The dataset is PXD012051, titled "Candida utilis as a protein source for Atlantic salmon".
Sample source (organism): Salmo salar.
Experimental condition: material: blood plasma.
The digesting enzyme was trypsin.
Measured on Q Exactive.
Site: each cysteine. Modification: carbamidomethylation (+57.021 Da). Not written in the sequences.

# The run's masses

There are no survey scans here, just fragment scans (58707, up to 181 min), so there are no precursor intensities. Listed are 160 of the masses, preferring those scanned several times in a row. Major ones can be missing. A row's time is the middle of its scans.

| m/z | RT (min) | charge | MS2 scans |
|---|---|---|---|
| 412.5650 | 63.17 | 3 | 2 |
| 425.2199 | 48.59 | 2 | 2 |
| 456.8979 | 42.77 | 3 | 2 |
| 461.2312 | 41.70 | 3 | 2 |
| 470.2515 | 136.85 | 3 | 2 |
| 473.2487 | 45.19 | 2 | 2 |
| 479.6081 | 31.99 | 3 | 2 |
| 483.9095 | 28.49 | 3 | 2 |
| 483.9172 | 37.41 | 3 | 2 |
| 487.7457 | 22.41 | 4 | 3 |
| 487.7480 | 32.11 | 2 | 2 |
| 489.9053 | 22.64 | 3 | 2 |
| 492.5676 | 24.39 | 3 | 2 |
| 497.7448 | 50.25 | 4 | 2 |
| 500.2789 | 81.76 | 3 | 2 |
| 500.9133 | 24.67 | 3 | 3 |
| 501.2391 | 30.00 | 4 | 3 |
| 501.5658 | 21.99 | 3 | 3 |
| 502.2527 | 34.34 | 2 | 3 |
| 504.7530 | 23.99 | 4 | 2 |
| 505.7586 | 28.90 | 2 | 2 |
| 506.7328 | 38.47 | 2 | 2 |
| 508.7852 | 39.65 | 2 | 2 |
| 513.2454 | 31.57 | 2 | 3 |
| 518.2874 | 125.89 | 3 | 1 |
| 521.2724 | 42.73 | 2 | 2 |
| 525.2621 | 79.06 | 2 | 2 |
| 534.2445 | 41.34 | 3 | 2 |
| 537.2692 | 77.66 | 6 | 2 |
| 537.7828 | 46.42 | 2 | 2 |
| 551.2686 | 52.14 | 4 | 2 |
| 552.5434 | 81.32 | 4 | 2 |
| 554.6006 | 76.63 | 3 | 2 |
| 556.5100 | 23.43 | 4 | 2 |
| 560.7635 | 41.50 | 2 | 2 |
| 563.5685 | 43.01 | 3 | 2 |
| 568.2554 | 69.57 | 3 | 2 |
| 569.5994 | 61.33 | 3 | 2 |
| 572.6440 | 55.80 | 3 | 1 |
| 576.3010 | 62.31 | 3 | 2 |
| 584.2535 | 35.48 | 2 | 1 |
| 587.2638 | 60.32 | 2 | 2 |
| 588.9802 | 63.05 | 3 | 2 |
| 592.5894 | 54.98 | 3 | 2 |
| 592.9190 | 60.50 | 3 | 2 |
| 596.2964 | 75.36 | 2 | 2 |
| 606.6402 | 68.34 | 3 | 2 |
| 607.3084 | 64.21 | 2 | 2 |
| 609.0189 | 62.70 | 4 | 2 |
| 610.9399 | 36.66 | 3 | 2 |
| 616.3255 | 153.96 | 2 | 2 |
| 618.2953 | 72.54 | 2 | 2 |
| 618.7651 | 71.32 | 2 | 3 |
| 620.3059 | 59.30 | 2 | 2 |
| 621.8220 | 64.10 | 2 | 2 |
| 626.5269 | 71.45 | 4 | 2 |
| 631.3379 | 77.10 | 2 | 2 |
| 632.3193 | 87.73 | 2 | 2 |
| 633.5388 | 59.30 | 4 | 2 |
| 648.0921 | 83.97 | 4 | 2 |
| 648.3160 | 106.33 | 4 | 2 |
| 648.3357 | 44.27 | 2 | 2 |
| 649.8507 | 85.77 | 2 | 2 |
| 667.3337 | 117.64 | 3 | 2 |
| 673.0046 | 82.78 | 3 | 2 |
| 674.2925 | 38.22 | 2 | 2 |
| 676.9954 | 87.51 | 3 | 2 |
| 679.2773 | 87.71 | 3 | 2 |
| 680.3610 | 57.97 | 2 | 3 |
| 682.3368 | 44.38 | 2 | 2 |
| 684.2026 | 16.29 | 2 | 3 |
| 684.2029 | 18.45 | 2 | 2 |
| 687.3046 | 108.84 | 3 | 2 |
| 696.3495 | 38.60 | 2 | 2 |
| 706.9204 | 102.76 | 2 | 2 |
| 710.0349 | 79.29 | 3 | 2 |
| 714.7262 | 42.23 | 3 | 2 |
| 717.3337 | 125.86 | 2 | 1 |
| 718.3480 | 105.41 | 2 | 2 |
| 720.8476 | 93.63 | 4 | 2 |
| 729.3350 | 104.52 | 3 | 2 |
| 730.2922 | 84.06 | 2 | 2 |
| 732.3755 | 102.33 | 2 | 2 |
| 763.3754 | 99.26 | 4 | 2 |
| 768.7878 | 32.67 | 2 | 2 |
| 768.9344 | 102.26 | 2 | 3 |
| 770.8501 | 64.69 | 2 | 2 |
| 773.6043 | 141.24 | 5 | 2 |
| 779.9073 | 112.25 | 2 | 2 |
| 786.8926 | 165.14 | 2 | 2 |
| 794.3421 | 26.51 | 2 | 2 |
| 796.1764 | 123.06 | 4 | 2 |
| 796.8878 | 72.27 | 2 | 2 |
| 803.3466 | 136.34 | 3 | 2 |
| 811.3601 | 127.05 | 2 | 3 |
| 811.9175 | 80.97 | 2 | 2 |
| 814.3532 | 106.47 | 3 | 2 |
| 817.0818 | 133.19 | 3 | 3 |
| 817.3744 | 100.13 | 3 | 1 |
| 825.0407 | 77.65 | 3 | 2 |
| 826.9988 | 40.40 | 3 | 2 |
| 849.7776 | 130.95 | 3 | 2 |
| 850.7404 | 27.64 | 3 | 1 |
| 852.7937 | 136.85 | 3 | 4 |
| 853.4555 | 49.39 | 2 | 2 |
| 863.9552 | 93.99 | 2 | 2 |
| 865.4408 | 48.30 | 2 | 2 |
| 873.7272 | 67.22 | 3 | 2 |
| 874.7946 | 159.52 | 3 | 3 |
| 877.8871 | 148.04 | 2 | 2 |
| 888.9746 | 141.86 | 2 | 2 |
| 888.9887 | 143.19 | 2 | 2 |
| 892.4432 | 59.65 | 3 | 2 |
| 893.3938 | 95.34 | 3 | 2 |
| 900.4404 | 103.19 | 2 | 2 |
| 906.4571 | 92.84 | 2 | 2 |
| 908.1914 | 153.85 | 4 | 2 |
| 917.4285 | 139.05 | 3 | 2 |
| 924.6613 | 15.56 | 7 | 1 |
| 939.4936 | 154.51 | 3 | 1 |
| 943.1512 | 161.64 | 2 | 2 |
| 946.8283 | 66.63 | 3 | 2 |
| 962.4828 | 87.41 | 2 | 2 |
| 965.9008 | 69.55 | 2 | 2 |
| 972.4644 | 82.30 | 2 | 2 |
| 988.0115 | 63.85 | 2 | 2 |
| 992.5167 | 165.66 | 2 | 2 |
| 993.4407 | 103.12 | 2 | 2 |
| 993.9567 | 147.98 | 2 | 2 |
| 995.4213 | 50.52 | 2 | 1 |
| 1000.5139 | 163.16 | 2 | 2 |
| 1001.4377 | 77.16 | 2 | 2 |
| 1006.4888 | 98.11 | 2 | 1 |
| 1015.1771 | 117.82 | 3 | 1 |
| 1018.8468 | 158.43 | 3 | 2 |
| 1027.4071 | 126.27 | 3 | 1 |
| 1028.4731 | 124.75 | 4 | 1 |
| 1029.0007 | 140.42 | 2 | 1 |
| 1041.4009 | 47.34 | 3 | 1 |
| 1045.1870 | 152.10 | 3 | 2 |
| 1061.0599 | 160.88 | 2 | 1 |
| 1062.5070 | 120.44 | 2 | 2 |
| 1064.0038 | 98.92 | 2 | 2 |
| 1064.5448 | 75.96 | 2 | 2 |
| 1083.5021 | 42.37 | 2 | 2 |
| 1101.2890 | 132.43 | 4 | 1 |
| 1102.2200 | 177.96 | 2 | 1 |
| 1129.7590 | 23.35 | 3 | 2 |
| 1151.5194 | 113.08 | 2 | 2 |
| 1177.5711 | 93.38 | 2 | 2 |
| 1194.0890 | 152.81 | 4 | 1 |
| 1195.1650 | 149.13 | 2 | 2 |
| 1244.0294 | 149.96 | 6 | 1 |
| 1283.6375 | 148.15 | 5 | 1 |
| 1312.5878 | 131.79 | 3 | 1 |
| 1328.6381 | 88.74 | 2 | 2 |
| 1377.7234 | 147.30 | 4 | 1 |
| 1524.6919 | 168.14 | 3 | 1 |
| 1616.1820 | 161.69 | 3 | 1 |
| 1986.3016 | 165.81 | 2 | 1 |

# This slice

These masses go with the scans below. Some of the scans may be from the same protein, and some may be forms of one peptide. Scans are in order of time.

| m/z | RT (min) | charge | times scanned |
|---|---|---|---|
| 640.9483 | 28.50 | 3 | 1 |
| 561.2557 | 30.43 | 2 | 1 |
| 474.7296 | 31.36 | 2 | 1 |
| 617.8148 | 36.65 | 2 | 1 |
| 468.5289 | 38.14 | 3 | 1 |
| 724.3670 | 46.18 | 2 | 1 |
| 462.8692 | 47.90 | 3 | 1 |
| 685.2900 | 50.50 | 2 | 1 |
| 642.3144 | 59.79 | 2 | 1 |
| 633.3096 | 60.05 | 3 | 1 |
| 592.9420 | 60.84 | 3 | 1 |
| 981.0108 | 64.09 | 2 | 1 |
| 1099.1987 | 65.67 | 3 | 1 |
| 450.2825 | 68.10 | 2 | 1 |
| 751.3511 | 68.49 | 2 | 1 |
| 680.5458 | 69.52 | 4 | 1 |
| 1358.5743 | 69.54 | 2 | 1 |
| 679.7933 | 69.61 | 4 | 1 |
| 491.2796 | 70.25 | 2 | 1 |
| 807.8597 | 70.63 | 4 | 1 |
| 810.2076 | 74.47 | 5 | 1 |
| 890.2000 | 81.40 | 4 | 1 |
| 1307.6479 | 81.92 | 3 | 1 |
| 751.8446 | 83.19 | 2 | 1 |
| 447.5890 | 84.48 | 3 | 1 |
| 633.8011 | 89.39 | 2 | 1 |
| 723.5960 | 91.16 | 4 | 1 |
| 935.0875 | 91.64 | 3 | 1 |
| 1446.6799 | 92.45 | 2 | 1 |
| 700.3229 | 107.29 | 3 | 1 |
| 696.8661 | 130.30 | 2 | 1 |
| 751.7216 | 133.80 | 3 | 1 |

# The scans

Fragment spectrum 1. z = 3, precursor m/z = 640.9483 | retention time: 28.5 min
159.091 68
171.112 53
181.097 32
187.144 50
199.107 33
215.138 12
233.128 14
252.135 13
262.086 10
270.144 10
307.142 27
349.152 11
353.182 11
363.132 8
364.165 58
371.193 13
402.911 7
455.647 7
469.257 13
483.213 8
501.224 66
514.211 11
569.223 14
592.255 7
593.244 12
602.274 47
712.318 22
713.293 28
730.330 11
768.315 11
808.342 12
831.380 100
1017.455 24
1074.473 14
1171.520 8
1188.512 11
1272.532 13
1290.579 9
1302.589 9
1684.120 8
Fragment matches:
ion	m/z
y2 +CK	307.142
y3 +G	364.165
y4 +H	501.224
y5 +T	602.274
y6 +Q	730.330
y7 +T	831.380
y8 +W	1017.455
y9 +G	1074.473
y10 +N	1188.512
b2 +PT	199.107
b3 +A	270.144
b4 +T	371.193
y4-H2O	483.213
y6-H2O	712.318
y6-NH3	713.293
y11-NH3	1272.532
b2-H2O	181.097
b3-H2O	252.135
b4-H2O	353.182
a2	171.112
int(TC)	262.086
int(TCT)	363.132
immonium W	159.091
Ranked matches:
1. PTATCTTNGWTQTHGCK, probability 0.99
Protein: Complement factor H (LOC106595673, A0ABM3CBC1)

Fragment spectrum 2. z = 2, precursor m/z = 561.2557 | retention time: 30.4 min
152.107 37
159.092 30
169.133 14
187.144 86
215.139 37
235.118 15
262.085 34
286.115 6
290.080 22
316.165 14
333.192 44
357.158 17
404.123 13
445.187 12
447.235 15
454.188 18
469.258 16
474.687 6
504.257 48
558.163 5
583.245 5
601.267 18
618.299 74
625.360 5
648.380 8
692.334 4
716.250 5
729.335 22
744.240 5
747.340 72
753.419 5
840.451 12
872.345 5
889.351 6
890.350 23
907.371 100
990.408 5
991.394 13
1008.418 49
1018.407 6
Fragment matches:
ion	m/z
y2 +WK	333.192
y3 +N	447.235
y4 +G	504.257
y5 +N	618.299
y6 +E	747.340
y7 +C	907.371
y7++	454.188
y8 +T	1008.418
b2 +LT	215.139
y2-NH3	316.165
y5-NH3	601.267
y6-H2O	729.335
y7-NH3	890.350
y7-H2O++	445.187
y8-H2O	990.408
y8-NH3	991.394
b3-H2O	357.158
a2	187.144
int(TC)	262.085
int(NGN)	286.115
int(CE)	290.080
int(CEN)	404.123
immonium W	159.092
Ranked matches:
1. LTCENGNWK, probability 0.99
Protein: Complement factor H (LOC106595673, A0ABM3CBC1)

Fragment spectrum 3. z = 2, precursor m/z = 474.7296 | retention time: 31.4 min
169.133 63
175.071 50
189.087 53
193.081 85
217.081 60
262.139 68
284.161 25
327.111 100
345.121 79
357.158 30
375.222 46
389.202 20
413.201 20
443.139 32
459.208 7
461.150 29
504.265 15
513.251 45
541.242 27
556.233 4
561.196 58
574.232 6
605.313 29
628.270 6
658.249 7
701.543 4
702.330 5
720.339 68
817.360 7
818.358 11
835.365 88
Fragment matches:
ion	m/z
y2 +DK	262.139
y3 +I	375.222
y4 +E	504.265
y5 +T	605.313
y6 +D	720.339
y7 +D	835.365
b5	574.232
y6-H2O	702.330
y7-H2O	817.360
int(DTEI)	459.208
int(DDTE)	461.150
Ranked matches:
1. LDDTEIDK, probability 0.99
Protein: Complement factor H (LOC106595673, A0ABM3CBC1)

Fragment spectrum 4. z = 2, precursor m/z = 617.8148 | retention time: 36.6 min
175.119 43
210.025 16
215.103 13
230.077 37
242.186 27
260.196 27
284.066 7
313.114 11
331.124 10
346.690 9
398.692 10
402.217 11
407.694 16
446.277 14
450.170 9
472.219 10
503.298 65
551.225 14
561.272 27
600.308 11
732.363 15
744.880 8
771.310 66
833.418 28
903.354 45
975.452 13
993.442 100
Fragment matches:
ion	m/z
y2 +IK	260.196
y3 +W	446.277
y4 +G	503.298
y6 +NN[Deamidated]	732.363
y7 +T	833.418
y8 +C	993.442
y9++ +K	561.272
b2 +LK	242.186
b3 +C	402.217
b8	975.452
int(NN[Deamidated])	230.077
int(TNN[Deamidated]-H2O)	313.114
int(TNN[Deamidated])	331.124
int(N[Deamidated]GWI)	472.219
Ranked matches:
1. LKCTNN[Deamidated]GWIK, probability 0.95
Protein: Complement factor H (LOC106595673, A0ABM3CBC1)

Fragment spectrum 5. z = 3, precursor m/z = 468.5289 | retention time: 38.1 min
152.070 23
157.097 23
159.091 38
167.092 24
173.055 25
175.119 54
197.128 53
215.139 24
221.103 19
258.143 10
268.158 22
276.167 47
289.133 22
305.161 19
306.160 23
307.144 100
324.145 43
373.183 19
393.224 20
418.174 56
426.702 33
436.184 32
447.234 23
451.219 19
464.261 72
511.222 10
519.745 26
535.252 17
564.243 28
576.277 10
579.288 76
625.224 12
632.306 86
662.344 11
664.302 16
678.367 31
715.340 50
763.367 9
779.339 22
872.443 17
Fragment matches:
ion	m/z
y2 +CK	307.144
y3 +E	436.184
y4 +V	535.252
y5 +P	632.306
y6 +M[Oxidation]	779.339
b2 +N[Deamidated]G	173.055
b5 +EWH	625.224
y2-H2O	289.133
y3-H2O	418.174
y6-CH4SO	715.340
immonium W	159.091
Ranked matches:
1. N[Deamidated]GEWHM[Oxidation]PVECK, probability 0.95
Protein: Complement factor H (LOC106595673, A0ABM3CBC1)

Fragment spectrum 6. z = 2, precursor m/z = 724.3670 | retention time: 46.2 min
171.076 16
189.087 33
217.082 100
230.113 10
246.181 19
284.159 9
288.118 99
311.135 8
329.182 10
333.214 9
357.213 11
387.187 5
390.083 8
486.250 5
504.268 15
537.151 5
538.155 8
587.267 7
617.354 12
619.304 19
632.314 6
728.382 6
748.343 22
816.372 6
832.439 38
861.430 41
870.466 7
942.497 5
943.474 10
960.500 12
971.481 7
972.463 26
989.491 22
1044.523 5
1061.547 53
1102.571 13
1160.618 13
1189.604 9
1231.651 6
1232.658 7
Fragment matches:
ion	m/z
y2 +VK	246.181
y4 +EE	504.268
y5 +L	617.354
y7 +SQ	832.439
y8 +Q	960.500
y9 +T	1061.547
y10 +V	1160.618
y11 +A	1231.651
b2 +SE	217.082
b3 +A	288.118
b4 +V	387.187
y3-H2O	357.213
y4-H2O	486.250
y6-NH3	728.382
y8-H2O	942.497
y8-NH3	943.474
y9-NH3	1044.523
a2	189.087
int(TQ)	230.113
int(VTQ)	329.182
y11 M+1	1232.658
Ranked matches:
1. SEAVTQSQLEEVK, probability 0.99
Protein: Scavenger receptor cysteine-rich type 1 protein M130 isoform X1 (LOC106570622, A0A1S3M5V7)
Likely also present: ASTSLQLENGDSVK [z=2] - y3 333.214, y6 619.304, y7 748.343, y8 861.430, y9 989.491, y10 1102.571, y11 1189.604

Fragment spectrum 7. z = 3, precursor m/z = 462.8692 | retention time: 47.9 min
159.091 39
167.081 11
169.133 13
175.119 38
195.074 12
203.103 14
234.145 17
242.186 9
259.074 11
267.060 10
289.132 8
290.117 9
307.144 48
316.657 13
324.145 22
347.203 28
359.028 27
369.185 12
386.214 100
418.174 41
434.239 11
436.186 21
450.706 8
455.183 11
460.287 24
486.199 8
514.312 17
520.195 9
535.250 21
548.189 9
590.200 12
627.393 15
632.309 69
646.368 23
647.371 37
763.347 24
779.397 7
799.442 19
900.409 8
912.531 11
Compared with scan 5, this peptide measures about 16.98 Da lighter. Shared peaks include that scan's y2, y3, y4 and y5.
Fragment matches:
ion	m/z
y2 +CK	307.144
y3 +E	436.186
y4 +V	535.250
y5 +P	632.309
y5++	316.657
y6 +M	763.347
y7 +H	900.409
y7++	450.706
y2-H2O	289.132
y2-NH3	290.117
y3-H2O	418.174
int(WHM)	455.183
int(PVEC)	486.199
immonium W	159.091
Ranked matches:
1. NGEWHMPVECK, probability 0.99
Protein: Complement factor H (LOC106595673, A0ABM3CBC1)

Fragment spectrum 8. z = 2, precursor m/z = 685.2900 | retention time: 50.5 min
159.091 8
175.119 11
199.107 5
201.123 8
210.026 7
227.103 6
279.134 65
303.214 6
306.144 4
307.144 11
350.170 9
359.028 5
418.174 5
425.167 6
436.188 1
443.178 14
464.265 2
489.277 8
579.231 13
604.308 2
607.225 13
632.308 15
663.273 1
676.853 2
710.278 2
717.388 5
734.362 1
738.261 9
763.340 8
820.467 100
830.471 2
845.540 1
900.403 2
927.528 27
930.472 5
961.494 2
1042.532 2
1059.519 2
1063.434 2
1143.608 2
Against scan 7, this peptide measures about 17.02 Da lighter. The peaks in common include scan 7's y2, y3, y5, y6 and y7.
Fragment matches:
ion	m/z
y2 +CK	307.144
y3 +E	436.188
y5 +PV	632.308
y6 +M	763.340
y7 +H	900.403
b5	607.225
b6 +M	738.261
b9 +PVE	1063.434
y3-H2O	418.174
a5	579.231
immonium W	159.091
Ranked matches:
1. N[Ammonia-loss]GEWHMPVECK, probability 0.65
Protein: Complement factor H (LOC106595673, A0ABM3CBC1), if the peptide is right

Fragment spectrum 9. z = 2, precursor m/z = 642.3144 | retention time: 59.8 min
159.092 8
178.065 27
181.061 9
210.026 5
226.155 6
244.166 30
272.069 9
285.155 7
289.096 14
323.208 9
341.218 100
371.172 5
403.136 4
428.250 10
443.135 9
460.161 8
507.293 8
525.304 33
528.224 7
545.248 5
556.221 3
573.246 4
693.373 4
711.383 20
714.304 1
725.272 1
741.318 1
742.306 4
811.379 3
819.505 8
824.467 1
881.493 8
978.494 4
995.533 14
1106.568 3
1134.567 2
Fragment matches:
ion	m/z
y2 +PK	244.166
y3 +P	341.218
y4 +S	428.250
y5 +P	525.304
y6 +W	711.383
y7 +I	824.467
y8 +G	881.493
y9 +N	995.533
b2 +CQ	289.096
b3 +N	403.136
b4 +G	460.161
b5 +I	573.246
y2-H2O	226.155
y3-H2O	323.208
y5-H2O	507.293
y6-H2O	693.373
y10-NH3	1106.568
b2-NH3	272.069
b4-NH3	443.135
b5-NH3	556.221
b6-H2O	741.318
a5	545.248
int(NGI)	285.155
int(WPS)	371.172
immonium W	159.092
Ranked matches:
1. CQNGIWPSPPK, probability 0.99
Protein: Complement factor H (LOC106595673, A0ABM3CBC1)

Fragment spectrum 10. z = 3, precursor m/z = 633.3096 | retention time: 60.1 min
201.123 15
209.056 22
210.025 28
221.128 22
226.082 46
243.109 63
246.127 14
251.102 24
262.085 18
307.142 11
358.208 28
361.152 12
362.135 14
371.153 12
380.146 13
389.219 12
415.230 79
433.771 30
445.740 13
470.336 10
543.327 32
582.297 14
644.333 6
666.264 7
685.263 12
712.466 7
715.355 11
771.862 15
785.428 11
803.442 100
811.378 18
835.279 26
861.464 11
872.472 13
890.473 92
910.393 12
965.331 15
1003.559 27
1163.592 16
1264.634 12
Fragment matches:
ion	m/z
y4	358.208
y5 +G	415.230
y6 +K	543.327
y8 +PY	803.442
y9 +S	890.473
y9++	445.740
y10 +I	1003.559
y11 +C	1163.592
y11++	582.297
y12 +T	1264.634
y14++ +DY	771.862
b2 +NQ	243.109
b2-NH3	226.082
int(IS)	201.123
int(TC)	262.085
int(CIS)	361.152
int(DYT-H2O)	362.135
int(DYT)	380.146
int(PYK)	389.219
Ranked matches:
1. NQIDYTCISPYKGPGGK, probability 0.99
Protein: Complement factor H (LOC106595673, A0ABM3CBC1)

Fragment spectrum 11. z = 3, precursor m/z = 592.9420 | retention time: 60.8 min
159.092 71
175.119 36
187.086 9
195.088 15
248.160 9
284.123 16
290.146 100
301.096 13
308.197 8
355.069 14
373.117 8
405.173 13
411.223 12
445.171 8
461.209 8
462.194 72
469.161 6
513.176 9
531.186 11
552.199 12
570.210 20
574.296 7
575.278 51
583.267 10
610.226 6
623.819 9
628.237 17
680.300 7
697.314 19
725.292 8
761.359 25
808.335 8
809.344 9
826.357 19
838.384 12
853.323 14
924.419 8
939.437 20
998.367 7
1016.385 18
Fragment matches:
ion	m/z
y2 +TK	248.160
y3 +Y	411.223
y5 +GD	583.267
y6 +N	697.314
y7 +E	826.357
y8 +I	939.437
y11++ +PPI	623.819
b5	531.186
b6 +P	628.237
b7 +P	725.292
y7-NH3++	405.173
b3-H2O	301.096
b5-H2O	513.176
b6-H2O	610.226
int(PPI)	308.197
int(CPD)	373.117
Ranked matches:
1. ASCPDPPIIENGDYTK, probability 0.99
Protein: Complement factor H (LOC106595673, A0ABM3CBC1)

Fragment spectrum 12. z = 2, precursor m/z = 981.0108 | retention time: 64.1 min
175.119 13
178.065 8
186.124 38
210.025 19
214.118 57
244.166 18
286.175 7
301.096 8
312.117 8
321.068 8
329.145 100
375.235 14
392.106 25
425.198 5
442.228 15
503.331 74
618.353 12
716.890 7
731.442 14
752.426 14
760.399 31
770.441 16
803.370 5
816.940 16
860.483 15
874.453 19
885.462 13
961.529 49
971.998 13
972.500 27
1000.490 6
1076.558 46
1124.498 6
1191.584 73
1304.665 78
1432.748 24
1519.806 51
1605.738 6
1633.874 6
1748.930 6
Fragment matches:
ion	m/z
y1 +R	175.119
y3 +TV	375.235
y4 +K	503.331
y5 +D	618.353
y6 +I	731.442
y7 +E	860.483
y8 +T	961.529
y9 +D	1076.558
y10 +D	1191.584
y11 +L	1304.665
y12 +K	1432.748
y12++	716.890
y13 +S	1519.806
y13++	760.399
y14++ +I	816.940
y15++ +D	874.453
b2 +NV	214.118
b3 +D	329.145
b4 +I	442.228
b7 +SKL	770.441
b8 +D	885.462
b9 +D	1000.490
b3-NH3	312.117
b4-NH3	425.198
b7-H2O	752.426
a2	186.124
p-H2O++	971.998
p-NH3++	972.500
Ranked matches:
1. NVDISKLDDTEIDKTVR, probability 0.99
Protein: Complement factor H (LOC106595673, A0ABM3CBC1)

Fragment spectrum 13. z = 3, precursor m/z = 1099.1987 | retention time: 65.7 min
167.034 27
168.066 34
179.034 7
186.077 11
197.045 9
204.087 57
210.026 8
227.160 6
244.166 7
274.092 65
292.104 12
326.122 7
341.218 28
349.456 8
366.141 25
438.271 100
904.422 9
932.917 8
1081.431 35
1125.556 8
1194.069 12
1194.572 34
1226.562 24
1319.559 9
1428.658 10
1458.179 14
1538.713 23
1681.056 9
Fragment matches:
ion	m/z
y2 +PK	244.166
y3 +P	341.218
y4 +P	438.271
b11	1319.559
b25++	1428.658
Ranked matches:
1. KTVTCNDGEWQTPLPACKPQGVICDPPPK selected as M+2, probability 0.60
Protein: Complement factor H (LOC106595673, A0ABM3CBC1), if the peptide is right

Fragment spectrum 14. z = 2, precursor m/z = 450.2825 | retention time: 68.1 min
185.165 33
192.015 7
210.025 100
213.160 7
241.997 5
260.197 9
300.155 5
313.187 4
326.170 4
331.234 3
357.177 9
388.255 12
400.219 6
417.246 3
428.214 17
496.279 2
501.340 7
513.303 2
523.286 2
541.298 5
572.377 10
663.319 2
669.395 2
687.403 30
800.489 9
Fragment matches:
ion	m/z
y2 +IK	260.197
y3 +A	331.234
y4 +G	388.255
y5 +L	501.340
y6 +A	572.377
y7 +D	687.403
y8 +L	800.489
b2 +VL	213.160
y7-H2O	669.395
a2	185.165
int(LDA)	300.155
int(ALGA)	313.187
int(DALG)	357.177
Ranked matches:
1. VLDALGAIK, probability 0.99
Protein: Carbonic anhydrase (CAHZ, B5X3I8)

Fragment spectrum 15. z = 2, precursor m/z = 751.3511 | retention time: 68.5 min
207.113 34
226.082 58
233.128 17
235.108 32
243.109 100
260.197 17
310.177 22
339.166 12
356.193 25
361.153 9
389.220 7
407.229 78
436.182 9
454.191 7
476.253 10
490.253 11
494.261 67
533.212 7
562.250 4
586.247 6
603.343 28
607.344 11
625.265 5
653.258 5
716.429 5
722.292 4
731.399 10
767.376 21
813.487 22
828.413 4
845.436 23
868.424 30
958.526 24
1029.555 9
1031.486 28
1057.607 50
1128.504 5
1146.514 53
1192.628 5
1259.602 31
Compared with scan 10, this peptide measures about 396.22 Da lighter. The peaks in common include scan 10's b2. Shifted by that mass: that scan's y8 to 407.229 (y3 here), y9 to 494.261 (y4 here), y10 to 607.344 (y5 here), y11 to 767.376 (y6 here), y12 to 868.424 (y7 here).
Fragment matches:
ion	m/z
y2 +YK	310.177
y3 +P	407.229
y4 +S	494.261
y5 +I	607.344
y6 +C	767.376
y7 +T	868.424
y8 +Y	1031.486
y9 +D	1146.514
y10 +I	1259.602
b2 +NQ	243.109
b3 +I	356.193
y3-H2O	389.220
y4-H2O	476.253
y9-H2O	1128.504
b2-NH3	226.082
b3-NH3	339.166
b4-NH3	454.191
int(CIS)	361.153
Ranked matches:
1. NQIDYTCISPYK, probability 0.99
Protein: Complement factor H (LOC106595673, A0ABM3CBC1)

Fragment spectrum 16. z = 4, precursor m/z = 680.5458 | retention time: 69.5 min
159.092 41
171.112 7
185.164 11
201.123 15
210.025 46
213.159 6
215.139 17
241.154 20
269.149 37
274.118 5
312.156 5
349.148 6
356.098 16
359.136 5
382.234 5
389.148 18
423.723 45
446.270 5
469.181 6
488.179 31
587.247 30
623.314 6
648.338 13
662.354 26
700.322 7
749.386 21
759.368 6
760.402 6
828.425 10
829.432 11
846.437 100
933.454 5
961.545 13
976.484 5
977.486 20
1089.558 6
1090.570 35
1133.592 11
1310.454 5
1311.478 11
Fragment matches:
ion	m/z
y5	648.338
y6 +T	749.386
y7 +P	846.437
y7++	423.723
y10 +STV	1133.592
b12	1310.454
y7-H2O	828.425
y13-H2O++	759.368
int(PTC)	359.136
int(CEV)	389.148
int(PTCE)	488.179
int(PTCEV)	587.247
immonium W	159.092
y7-H2O M+1	829.432
Ranked matches:
1. GSSEMDCNDKGEWSSTVPTCEVIK selected as M+3, probability 0.60
Protein: Complement factor H (LOC106595673, A0ABM3CBC1), if the peptide is right

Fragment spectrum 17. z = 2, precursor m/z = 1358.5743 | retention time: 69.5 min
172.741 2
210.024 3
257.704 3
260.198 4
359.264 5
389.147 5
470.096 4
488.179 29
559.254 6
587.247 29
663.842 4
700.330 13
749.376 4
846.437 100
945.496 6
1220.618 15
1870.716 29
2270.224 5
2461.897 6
Fragment matches:
ion	m/z
y2 +IK	260.198
y3 +V	359.264
y6 +TCE	749.376
y7 +P	846.437
y8 +V	945.496
y11 +SST	1220.618
b17	1870.716
int(CEV)	389.147
int(PTCE)	488.179
int(PTCEV)	587.247
int(PTCEVI)	700.330
Ranked matches:
1. GSSEMDCNDKGEWSSTVPTCEVIK, probability 0.90
Protein: Complement factor H (LOC106595673, A0ABM3CBC1)

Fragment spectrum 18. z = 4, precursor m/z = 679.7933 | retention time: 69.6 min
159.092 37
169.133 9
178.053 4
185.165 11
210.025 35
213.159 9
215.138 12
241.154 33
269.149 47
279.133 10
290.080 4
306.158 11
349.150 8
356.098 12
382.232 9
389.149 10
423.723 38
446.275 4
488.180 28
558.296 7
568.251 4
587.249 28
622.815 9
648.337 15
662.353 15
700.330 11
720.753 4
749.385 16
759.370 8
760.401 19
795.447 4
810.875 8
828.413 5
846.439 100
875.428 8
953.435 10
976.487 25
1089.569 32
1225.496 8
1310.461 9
Fragment matches:
ion	m/z
y5	648.337
y6 +T	749.385
y7 +P	846.439
y7++	423.723
b12	1310.461
y10-H2O++	558.296
y13-H2O++	759.370
int(CEV)	389.149
int(PTCE)	488.180
int(PTCEV)	587.249
int(PTCEVI)	700.330
immonium W	159.092
Ranked matches:
1. GSSEMDCNDKGEWSSTVPTCEVIK, probability 0.60
Protein: Complement factor H (LOC106595673, A0ABM3CBC1), if the peptide is right

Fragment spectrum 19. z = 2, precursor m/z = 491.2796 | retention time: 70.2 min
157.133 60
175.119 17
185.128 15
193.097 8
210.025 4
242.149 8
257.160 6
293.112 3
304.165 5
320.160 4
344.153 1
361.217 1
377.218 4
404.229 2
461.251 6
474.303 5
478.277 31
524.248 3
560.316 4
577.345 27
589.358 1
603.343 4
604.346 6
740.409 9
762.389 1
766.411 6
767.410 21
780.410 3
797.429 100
Fragment matches:
ion	m/z
y1 +R	175.119
y4 +GFV	478.277
y5 +V	577.345
y6 +Y	740.409
y7 +G	797.429
b2 +AI	185.128
b3 +G	242.149
y2-NH3	257.160
y3-NH3	404.229
y4-NH3	461.251
y5-NH3	560.316
y7-NH3	780.410
a2	157.133
int(VGF)	304.165
int(GYV)	320.160
Ranked matches:
1. AIGYVGFVR, probability 0.99
Protein: Complement factor H (LOC106595673, A0ABM3CBC1)

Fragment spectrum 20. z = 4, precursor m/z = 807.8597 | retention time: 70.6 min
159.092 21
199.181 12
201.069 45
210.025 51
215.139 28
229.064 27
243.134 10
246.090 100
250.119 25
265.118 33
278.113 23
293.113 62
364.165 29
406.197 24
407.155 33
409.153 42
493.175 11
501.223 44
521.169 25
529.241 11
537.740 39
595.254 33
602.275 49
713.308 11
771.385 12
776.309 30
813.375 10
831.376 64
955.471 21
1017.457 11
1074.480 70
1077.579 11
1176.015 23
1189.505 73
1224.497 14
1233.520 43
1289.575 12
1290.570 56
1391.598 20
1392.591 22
Compared with scan 1, the neutral mass is about 1307.59 Da heavier. Shared peaks include scan 1's y3, y4, y5, y7, y8 and y9.
Fragment matches:
ion	m/z
y3 +GCK	364.165
y4 +H	501.223
y5 +T	602.275
y7 +TQ	831.376
y8 +W	1017.457
y9 +G	1074.480
y9++	537.740
y10 +N[Deamidated]	1189.505
y10++	595.254
y11 +T	1290.570
y12 +T	1391.598
y13++ +C	776.309
y23++	1289.575
b2 +MN	246.090
b3 +Y	409.153
y6-NH3	713.308
y7-H2O	813.375
b2-NH3	229.064
b4-NH3	521.169
int(EL-CO)	215.139
int(EL)	243.134
int(NY-CO)	250.119
int(YE-CO)	265.118
int(NY)	278.113
int(YE)	293.113
int(YEL)	406.197
int(NYE)	407.155
immonium W	159.092
y12 M+1	1392.591
Ranked matches:
1. MNYELLDSNARPTATCTTN[Deamidated]GWTQTHGCK, probability 0.90
Protein: Complement factor H (LOC106595673, A0ABM3CBC1)

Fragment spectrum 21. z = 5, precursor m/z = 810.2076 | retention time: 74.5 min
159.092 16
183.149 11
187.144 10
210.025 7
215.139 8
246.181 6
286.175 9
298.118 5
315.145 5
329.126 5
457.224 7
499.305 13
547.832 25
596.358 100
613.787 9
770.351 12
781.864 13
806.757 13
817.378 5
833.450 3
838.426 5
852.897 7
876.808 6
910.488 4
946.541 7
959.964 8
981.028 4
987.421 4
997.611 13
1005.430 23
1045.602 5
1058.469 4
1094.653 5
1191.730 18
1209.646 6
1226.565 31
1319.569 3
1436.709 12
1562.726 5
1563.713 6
Fragment matches:
ion	m/z
y2 +VK	246.181
y9	997.611
y9++	499.305
y10 +P	1094.653
y10++	547.832
y11++ +P	596.358
y18++	981.028
b9	1005.430
b11 +WQ	1319.569
b9-H2O	987.421
int(WQ)	315.145
int(PAC)	329.126
int(PACK)	457.224
immonium W	159.092
Ranked matches:
1. KTVTCNDGEWQTPLPACKPQGVICDPPPKVENAIVK, probability 0.60
Protein: Complement factor H (LOC106595673, A0ABM3CBC1), if the peptide is right

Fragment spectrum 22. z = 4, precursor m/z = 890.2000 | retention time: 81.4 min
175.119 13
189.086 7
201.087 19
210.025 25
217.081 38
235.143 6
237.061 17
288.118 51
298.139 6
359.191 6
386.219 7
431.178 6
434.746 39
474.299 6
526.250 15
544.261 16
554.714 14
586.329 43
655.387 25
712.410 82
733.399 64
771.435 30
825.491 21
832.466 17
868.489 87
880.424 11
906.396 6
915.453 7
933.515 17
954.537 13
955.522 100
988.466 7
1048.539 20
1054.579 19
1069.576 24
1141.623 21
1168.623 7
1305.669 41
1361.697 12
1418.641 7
Fragment matches:
ion	m/z
y1 +R	175.119
y4 +LSV	474.299
y7 +PAE	771.435
y7++	386.219
y8 +P	868.489
y8++	434.746
y9 +S	955.522
y10 +V	1054.579
y11 +S	1141.623
b2 +SE	217.081
b3 +A	288.118
y5-NH3	586.329
y22-H2O++	1168.623
a2	189.086
int(EA)	201.087
int(PAE)	298.139
Ranked matches:
1. SEAVTQSQLEEVKTQNSDLQAQSVSPPAELSVR selected as M+2, probability 0.65
2. SEAVTQSQLEEVKTQN[Deamidated]SDLQAQSVSPPAELSVR selected as M+1, probability 0.10
A deamidated peptide is hard to tell from a heavier isotope of the unmodified one.
Protein: Scavenger receptor cysteine-rich type 1 protein M130 isoform X1 (LOC106570622, A0A1S3M5V7), if the peptide is right

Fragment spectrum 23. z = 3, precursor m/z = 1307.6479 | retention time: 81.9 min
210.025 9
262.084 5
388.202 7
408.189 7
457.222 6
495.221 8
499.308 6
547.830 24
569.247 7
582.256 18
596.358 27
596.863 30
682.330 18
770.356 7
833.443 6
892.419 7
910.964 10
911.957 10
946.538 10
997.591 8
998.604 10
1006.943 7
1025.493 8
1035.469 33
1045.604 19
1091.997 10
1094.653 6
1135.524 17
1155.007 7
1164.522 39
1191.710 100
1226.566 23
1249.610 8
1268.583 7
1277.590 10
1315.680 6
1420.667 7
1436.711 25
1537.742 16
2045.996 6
Fragment matches:
ion	m/z
y9	997.591
y9++	499.308
y10 +P	1094.653
y10++	547.830
y11 +P	1191.710
y11++	596.358
int(PACK)	457.222
int(PACKPQ)	682.330
y11++ M+1	596.863
Ranked matches:
1. TVTCNDGEWQTPLPACKPQGVICDPPPKVENAIVK selected as M+2, probability 0.55
Protein: Complement factor H (LOC106595673, A0ABM3CBC1), if the peptide is right

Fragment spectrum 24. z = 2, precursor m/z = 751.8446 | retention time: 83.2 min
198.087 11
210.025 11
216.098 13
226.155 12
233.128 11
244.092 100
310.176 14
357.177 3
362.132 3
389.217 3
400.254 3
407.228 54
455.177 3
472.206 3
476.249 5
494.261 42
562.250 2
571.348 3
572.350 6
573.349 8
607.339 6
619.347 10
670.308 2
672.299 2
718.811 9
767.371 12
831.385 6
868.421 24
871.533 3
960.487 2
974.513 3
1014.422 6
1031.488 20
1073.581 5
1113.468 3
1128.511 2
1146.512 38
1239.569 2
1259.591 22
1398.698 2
Relative to scan 15, the neutral mass is about 0.99 Da heavier. Shared peaks include scan 15's y3, y4, y5, y6, y7, y8, y9 and y10. Moved by the same mass: scan 15's b2 to 244.092, b3 to 357.177.
Fragment matches:
ion	m/z
y2 +YK	310.176
y3 +P	407.228
y4 +S	494.261
y5 +I	607.339
y6 +C	767.371
y7 +T	868.421
y8 +Y	1031.488
y9 +D	1146.512
y10 +I	1259.591
b2 +N[Deamidated]Q	244.092
b3 +I	357.177
b4 +D	472.206
y3-H2O	389.217
y4-H2O	476.249
y9-H2O	1128.511
b4-NH3	455.177
a2	216.098
Ranked matches:
1. N[Deamidated]QIDYTCISPYK, probability 0.60
2. NQ[Deamidated]IDYTCISPYK, probability 0.40
These differ only in where the modification sits.
Protein: Complement factor H (LOC106595673, A0ABM3CBC1)

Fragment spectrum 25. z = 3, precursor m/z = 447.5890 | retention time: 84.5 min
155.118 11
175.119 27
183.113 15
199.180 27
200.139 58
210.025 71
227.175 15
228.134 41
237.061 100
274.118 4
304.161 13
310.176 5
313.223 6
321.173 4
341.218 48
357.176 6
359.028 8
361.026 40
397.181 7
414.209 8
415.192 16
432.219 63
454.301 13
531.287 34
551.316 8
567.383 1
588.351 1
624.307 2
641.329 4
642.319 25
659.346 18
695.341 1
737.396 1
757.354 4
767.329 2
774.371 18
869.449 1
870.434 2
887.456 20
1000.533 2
Fragment matches:
ion	m/z
y1 +R	175.119
y2 +E	304.161
y3 +Q	432.219
y4 +V	531.287
y5 +Q	659.346
y6 +D	774.371
y7 +L	887.456
y8 +I	1000.533
b2 +NI	228.134
b3 +L	341.218
b4 +I	454.301
b5 +L	567.383
y3-H2O	414.209
y3-NH3	415.192
y5-H2O	641.329
y5-NH3	642.319
y5-H2O++	321.173
y7-H2O	869.449
y7-NH3	870.434
a2	200.139
a3	313.223
int(IL-CO)	199.180
int(IL)	227.175
int(LDQ)	357.176
Ranked matches:
1. NILILDQVQER, probability 0.99
Protein: Complement factor H (LOC106595673, A0ABM3CBC1)

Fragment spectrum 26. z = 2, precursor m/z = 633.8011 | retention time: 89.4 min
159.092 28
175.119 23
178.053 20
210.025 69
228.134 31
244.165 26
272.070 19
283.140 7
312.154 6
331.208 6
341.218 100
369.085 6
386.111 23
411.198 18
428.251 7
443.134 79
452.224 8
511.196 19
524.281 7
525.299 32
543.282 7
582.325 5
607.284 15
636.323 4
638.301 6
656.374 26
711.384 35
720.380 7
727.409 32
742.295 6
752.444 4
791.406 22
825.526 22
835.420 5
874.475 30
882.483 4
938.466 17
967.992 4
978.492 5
Fragment matches:
ion	m/z
y2 +PK	244.165
y3 +P	341.218
y4 +S	428.251
y5 +P	525.299
y6 +W	711.384
y9 +N[Ammonia-loss]GI	978.492
b3 +CQN[Ammonia-loss]	386.111
b4 +G	443.134
b6 +IW	742.295
b2-NH3	272.070
b3-NH3	369.085
immonium W	159.092
Ranked matches:
1. CQN[Ammonia-loss]GIWPSPPK, probability 0.45
2. CQ[Ammonia-loss]NGIWPSPPK, probability 0.30
These differ only in where the modification sits.
Protein: Complement factor H (LOC106595673, A0ABM3CBC1), if the peptide is right

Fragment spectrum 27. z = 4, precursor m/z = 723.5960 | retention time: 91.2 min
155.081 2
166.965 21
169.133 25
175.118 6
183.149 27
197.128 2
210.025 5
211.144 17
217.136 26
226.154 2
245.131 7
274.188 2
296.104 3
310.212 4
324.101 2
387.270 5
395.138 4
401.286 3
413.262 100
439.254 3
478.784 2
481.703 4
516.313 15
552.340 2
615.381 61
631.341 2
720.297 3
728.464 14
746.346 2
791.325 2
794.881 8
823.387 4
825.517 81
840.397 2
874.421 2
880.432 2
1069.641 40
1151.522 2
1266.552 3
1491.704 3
Fragment matches:
ion	m/z
y1 +R	175.118
y3 +IL	401.286
y4 +D	516.313
y5 +D	631.341
y7 +NE	874.421
y9 +NY	1151.522
y10 +D	1266.552
y12 +PK	1491.704
y12++	746.346
y13++ +P	794.881
y14++ +G	823.387
b2 +CY	324.101
b3 +A	395.138
b6 +PDI	720.297
b7 +A	791.325
a2	296.104
Ranked matches:
1. CYAPDIANGAVIGPPKDNYNEDDILR selected as M+1, probability 0.80
2. CYAPDIAN[Deamidated]GAVIGPPKDNYNEDDILR, probability 0.10
A deamidated peptide is hard to tell from a heavier isotope of the unmodified one.
Protein: Complement factor H (LOC106595673, A0ABM3CBC1)

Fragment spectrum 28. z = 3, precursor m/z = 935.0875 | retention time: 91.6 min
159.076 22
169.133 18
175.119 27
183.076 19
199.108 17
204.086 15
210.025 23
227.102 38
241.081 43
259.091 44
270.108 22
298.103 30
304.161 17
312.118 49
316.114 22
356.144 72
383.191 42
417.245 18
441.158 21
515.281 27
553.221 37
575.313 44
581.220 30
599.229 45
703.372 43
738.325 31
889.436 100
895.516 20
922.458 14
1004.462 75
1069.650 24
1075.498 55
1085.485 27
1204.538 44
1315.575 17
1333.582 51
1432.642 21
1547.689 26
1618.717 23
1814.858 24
Fragment matches: -
Ranked matches: unidentified

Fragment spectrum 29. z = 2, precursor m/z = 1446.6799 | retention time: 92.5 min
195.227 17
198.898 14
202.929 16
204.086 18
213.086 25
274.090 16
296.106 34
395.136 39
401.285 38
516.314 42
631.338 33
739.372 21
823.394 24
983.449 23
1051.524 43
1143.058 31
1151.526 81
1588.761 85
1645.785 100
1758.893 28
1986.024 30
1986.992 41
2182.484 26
Fragment matches:
ion	m/z
y3 +ILR	401.285
y4 +D	516.314
y5 +D	631.338
y9	1151.526
y13	1588.761
y14 +G	1645.785
y14++	823.394
y15 +I	1758.893
y18 +GAV	1986.024
y21++ +IAN[Deamidated]	1143.058
b3 +CYA	395.136
a2	296.106
int(PD)	213.086
Ranked matches:
1. CYAPDIAN[Deamidated]GAVIGPPKDNYNEDDILR selected as M+1, probability 0.90
Protein: Complement factor H (LOC106595673, A0ABM3CBC1)

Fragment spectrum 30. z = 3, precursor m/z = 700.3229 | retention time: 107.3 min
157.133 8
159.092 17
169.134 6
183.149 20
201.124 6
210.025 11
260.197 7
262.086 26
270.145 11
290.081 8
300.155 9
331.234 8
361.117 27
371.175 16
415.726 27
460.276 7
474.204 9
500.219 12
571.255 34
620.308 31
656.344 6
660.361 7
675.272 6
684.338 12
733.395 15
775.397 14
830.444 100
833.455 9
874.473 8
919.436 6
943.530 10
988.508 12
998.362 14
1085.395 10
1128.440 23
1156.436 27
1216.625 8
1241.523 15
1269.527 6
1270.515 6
Fragment matches:
ion	m/z
y2 +LK	260.197
y3 +A	331.234
y4 +E	460.276
y5 +C	620.308
y6 +I	733.395
y7 +P	830.444
y7++	415.726
y8 +L	943.530
y16++	919.436
b2 +TC	262.086
b6	675.272
b8 +WD[Cation:Na]	998.362
b9 +S	1085.395
b10 +A	1156.436
b11 +L	1269.527
a10	1128.440
a11	1241.523
int(CE)	290.081
int(CEA)	361.117
int(PIC)	371.175
int(ICEA)	474.204
int(PICE)	500.219
int(PICEA)	571.255
int(PICEAL)	684.338
immonium W	159.092
Ranked matches:
1. TCVEQGWDSALPICEALK and a sodium ion in place of a proton (+21.982 Da), position not fixed by the fragments, probability 0.90
Protein: Complement factor H (LOC106595673, A0ABM3CBC1)

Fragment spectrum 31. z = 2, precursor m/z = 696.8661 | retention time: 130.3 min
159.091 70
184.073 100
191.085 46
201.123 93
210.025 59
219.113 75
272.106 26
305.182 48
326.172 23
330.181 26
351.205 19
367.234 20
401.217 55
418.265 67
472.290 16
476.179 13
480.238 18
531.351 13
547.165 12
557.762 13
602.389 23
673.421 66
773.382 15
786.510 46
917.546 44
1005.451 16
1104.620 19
Fragment matches:
ion	m/z
y3 +GTK	305.182
y4 +L	418.265
y5 +L	531.351
y6 +A	602.389
y7 +A	673.421
y8 +L	786.510
y9 +M	917.546
b5	476.179
b3-H2O	272.106
a2	191.085
Ranked matches:
1. MSADAMLAALLGTK, probability 0.99
Protein: Fast myotomal muscle troponin-I (LOC100136569, O13093)

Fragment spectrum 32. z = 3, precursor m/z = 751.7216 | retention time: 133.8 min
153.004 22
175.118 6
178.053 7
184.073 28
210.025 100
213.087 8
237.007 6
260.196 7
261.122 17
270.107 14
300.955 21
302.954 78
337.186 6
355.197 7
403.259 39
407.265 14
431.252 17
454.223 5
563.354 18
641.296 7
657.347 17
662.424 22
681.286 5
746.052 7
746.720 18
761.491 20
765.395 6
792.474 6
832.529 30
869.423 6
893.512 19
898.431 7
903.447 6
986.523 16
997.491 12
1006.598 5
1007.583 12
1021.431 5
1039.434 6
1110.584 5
Fragment matches:
ion	m/z
y2 +LK	260.196
y3 +F	407.265
y5 +GV	563.354
y6 +V	662.424
y7 +V	761.491
y8 +A	832.529
b2 +YP	261.122
b6	681.286
b10	1039.434
b10-H2O	1021.431
int(PDG)	270.107
Ranked matches:
1. YPSFGEAASEPDGLAVVGVFLK, probability 0.90
Protein: Carbonic anhydrase (CAHZ, B5X3I8)

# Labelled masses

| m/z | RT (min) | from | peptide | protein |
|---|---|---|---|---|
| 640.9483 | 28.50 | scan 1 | PTATCTTNGWTQTHGCK | Complement factor H (A0ABM3CBC1) |
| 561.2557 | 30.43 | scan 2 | LTCENGNWK | Complement factor H (A0ABM3CBC1) |
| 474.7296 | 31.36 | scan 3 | LDDTEIDK | Complement factor H (A0ABM3CBC1) |
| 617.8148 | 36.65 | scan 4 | LKCTNN[Deamidated]GWIK | Complement factor H (A0ABM3CBC1) |
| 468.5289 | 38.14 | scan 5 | N[Deamidated]GEWHM[Oxidation]PVECK | Complement factor H (A0ABM3CBC1) |
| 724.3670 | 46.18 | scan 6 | SEAVTQSQLEEVK | Scavenger receptor cysteine-rich type 1 protein M130 isoform X1 (A0A1S3M5V7) |
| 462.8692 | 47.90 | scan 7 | NGEWHMPVECK | Complement factor H (A0ABM3CBC1) |
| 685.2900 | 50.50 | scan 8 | N[Ammonia-loss]GEWHMPVECK (uncertain) | Complement factor H (A0ABM3CBC1), if the peptide is right |
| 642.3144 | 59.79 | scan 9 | CQNGIWPSPPK | Complement factor H (A0ABM3CBC1) |
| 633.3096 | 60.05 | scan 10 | NQIDYTCISPYKGPGGK | Complement factor H (A0ABM3CBC1) |
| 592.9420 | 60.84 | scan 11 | ASCPDPPIIENGDYTK | Complement factor H (A0ABM3CBC1) |
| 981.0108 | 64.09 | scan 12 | NVDISKLDDTEIDKTVR | Complement factor H (A0ABM3CBC1) |
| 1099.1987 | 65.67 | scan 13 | KTVTCNDGEWQTPLPACKPQGVICDPPPK selected as M+2 (uncertain) | Complement factor H (A0ABM3CBC1), if the peptide is right |
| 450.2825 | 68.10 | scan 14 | VLDALGAIK | CAHZ |
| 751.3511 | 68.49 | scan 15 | NQIDYTCISPYK | Complement factor H (A0ABM3CBC1) |
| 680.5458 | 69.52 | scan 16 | GSSEMDCNDKGEWSSTVPTCEVIK selected as M+3 (uncertain) | Complement factor H (A0ABM3CBC1), if the peptide is right |
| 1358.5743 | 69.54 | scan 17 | GSSEMDCNDKGEWSSTVPTCEVIK | Complement factor H (A0ABM3CBC1) |
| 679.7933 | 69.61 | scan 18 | GSSEMDCNDKGEWSSTVPTCEVIK (uncertain) | Complement factor H (A0ABM3CBC1), if the peptide is right |
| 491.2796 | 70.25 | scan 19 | AIGYVGFVR | Complement factor H (A0ABM3CBC1) |
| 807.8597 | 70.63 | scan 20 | MNYELLDSNARPTATCTTN[Deamidated]GWTQTHGCK | Complement factor H (A0ABM3CBC1) |
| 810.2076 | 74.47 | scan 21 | KTVTCNDGEWQTPLPACKPQGVICDPPPKVENAIVK (uncertain) | Complement factor H (A0ABM3CBC1), if the peptide is right |
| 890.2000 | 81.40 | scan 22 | SEAVTQSQLEEVKTQNSDLQAQSVSPPAELSVR selected as M+2 (uncertain) | Scavenger receptor cysteine-rich type 1 protein M130 isoform X1 (A0A1S3M5V7), if the peptide is right |
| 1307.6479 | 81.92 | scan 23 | TVTCNDGEWQTPLPACKPQGVICDPPPKVENAIVK selected as M+2 (uncertain) | Complement factor H (A0ABM3CBC1), if the peptide is right |
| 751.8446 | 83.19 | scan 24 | N[Deamidated]QIDYTCISPYK (site uncertain) | Complement factor H (A0ABM3CBC1) |
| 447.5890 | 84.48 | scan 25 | NILILDQVQER | Complement factor H (A0ABM3CBC1) |
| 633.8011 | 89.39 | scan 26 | CQN[Ammonia-loss]GIWPSPPK (only a guess) | Complement factor H (A0ABM3CBC1), if the peptide is right |
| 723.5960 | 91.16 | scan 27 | CYAPDIANGAVIGPPKDNYNEDDILR selected as M+1 (uncertain) | Complement factor H (A0ABM3CBC1) |
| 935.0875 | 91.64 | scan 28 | unknown | - |
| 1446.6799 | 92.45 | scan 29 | CYAPDIAN[Deamidated]GAVIGPPKDNYNEDDILR selected as M+1 | Complement factor H (A0ABM3CBC1) |
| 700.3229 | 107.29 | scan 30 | TCVEQGWDSALPICEALK plus a sodium ion in place of a proton (+21.982 Da), site not determined | Complement factor H (A0ABM3CBC1) |
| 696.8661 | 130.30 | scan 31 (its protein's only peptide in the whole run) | MSADAMLAALLGTK | Fast myotomal muscle troponin-I (O13093) (rests on one peptide) |
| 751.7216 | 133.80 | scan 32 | YPSFGEAASEPDGLAVVGVFLK | CAHZ |

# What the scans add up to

- Scans 1, 2, 3, 4, 5, 7, 9, 10, 11, 12, 15, 17, 19, 20, 24, 25, 27, 29 and 30: 16 peptides of Complement factor H (LOC106595673, A0ABM3CBC1). These scans cover residues 38-54, 58-76, 130-147, 185-234, 424-451, 621-629, 648-658, 663-679, 684-710 and 740-750 of its 825 residues. Scans 8, 13, 16, 18, 21, 23 and 26 may belong here too.
- Scans 14 and 32: 2 peptides of Carbonic anhydrase (CAHZ, B5X3I8). These scans cover residues 127-148 and 159-167 of its 260 residues.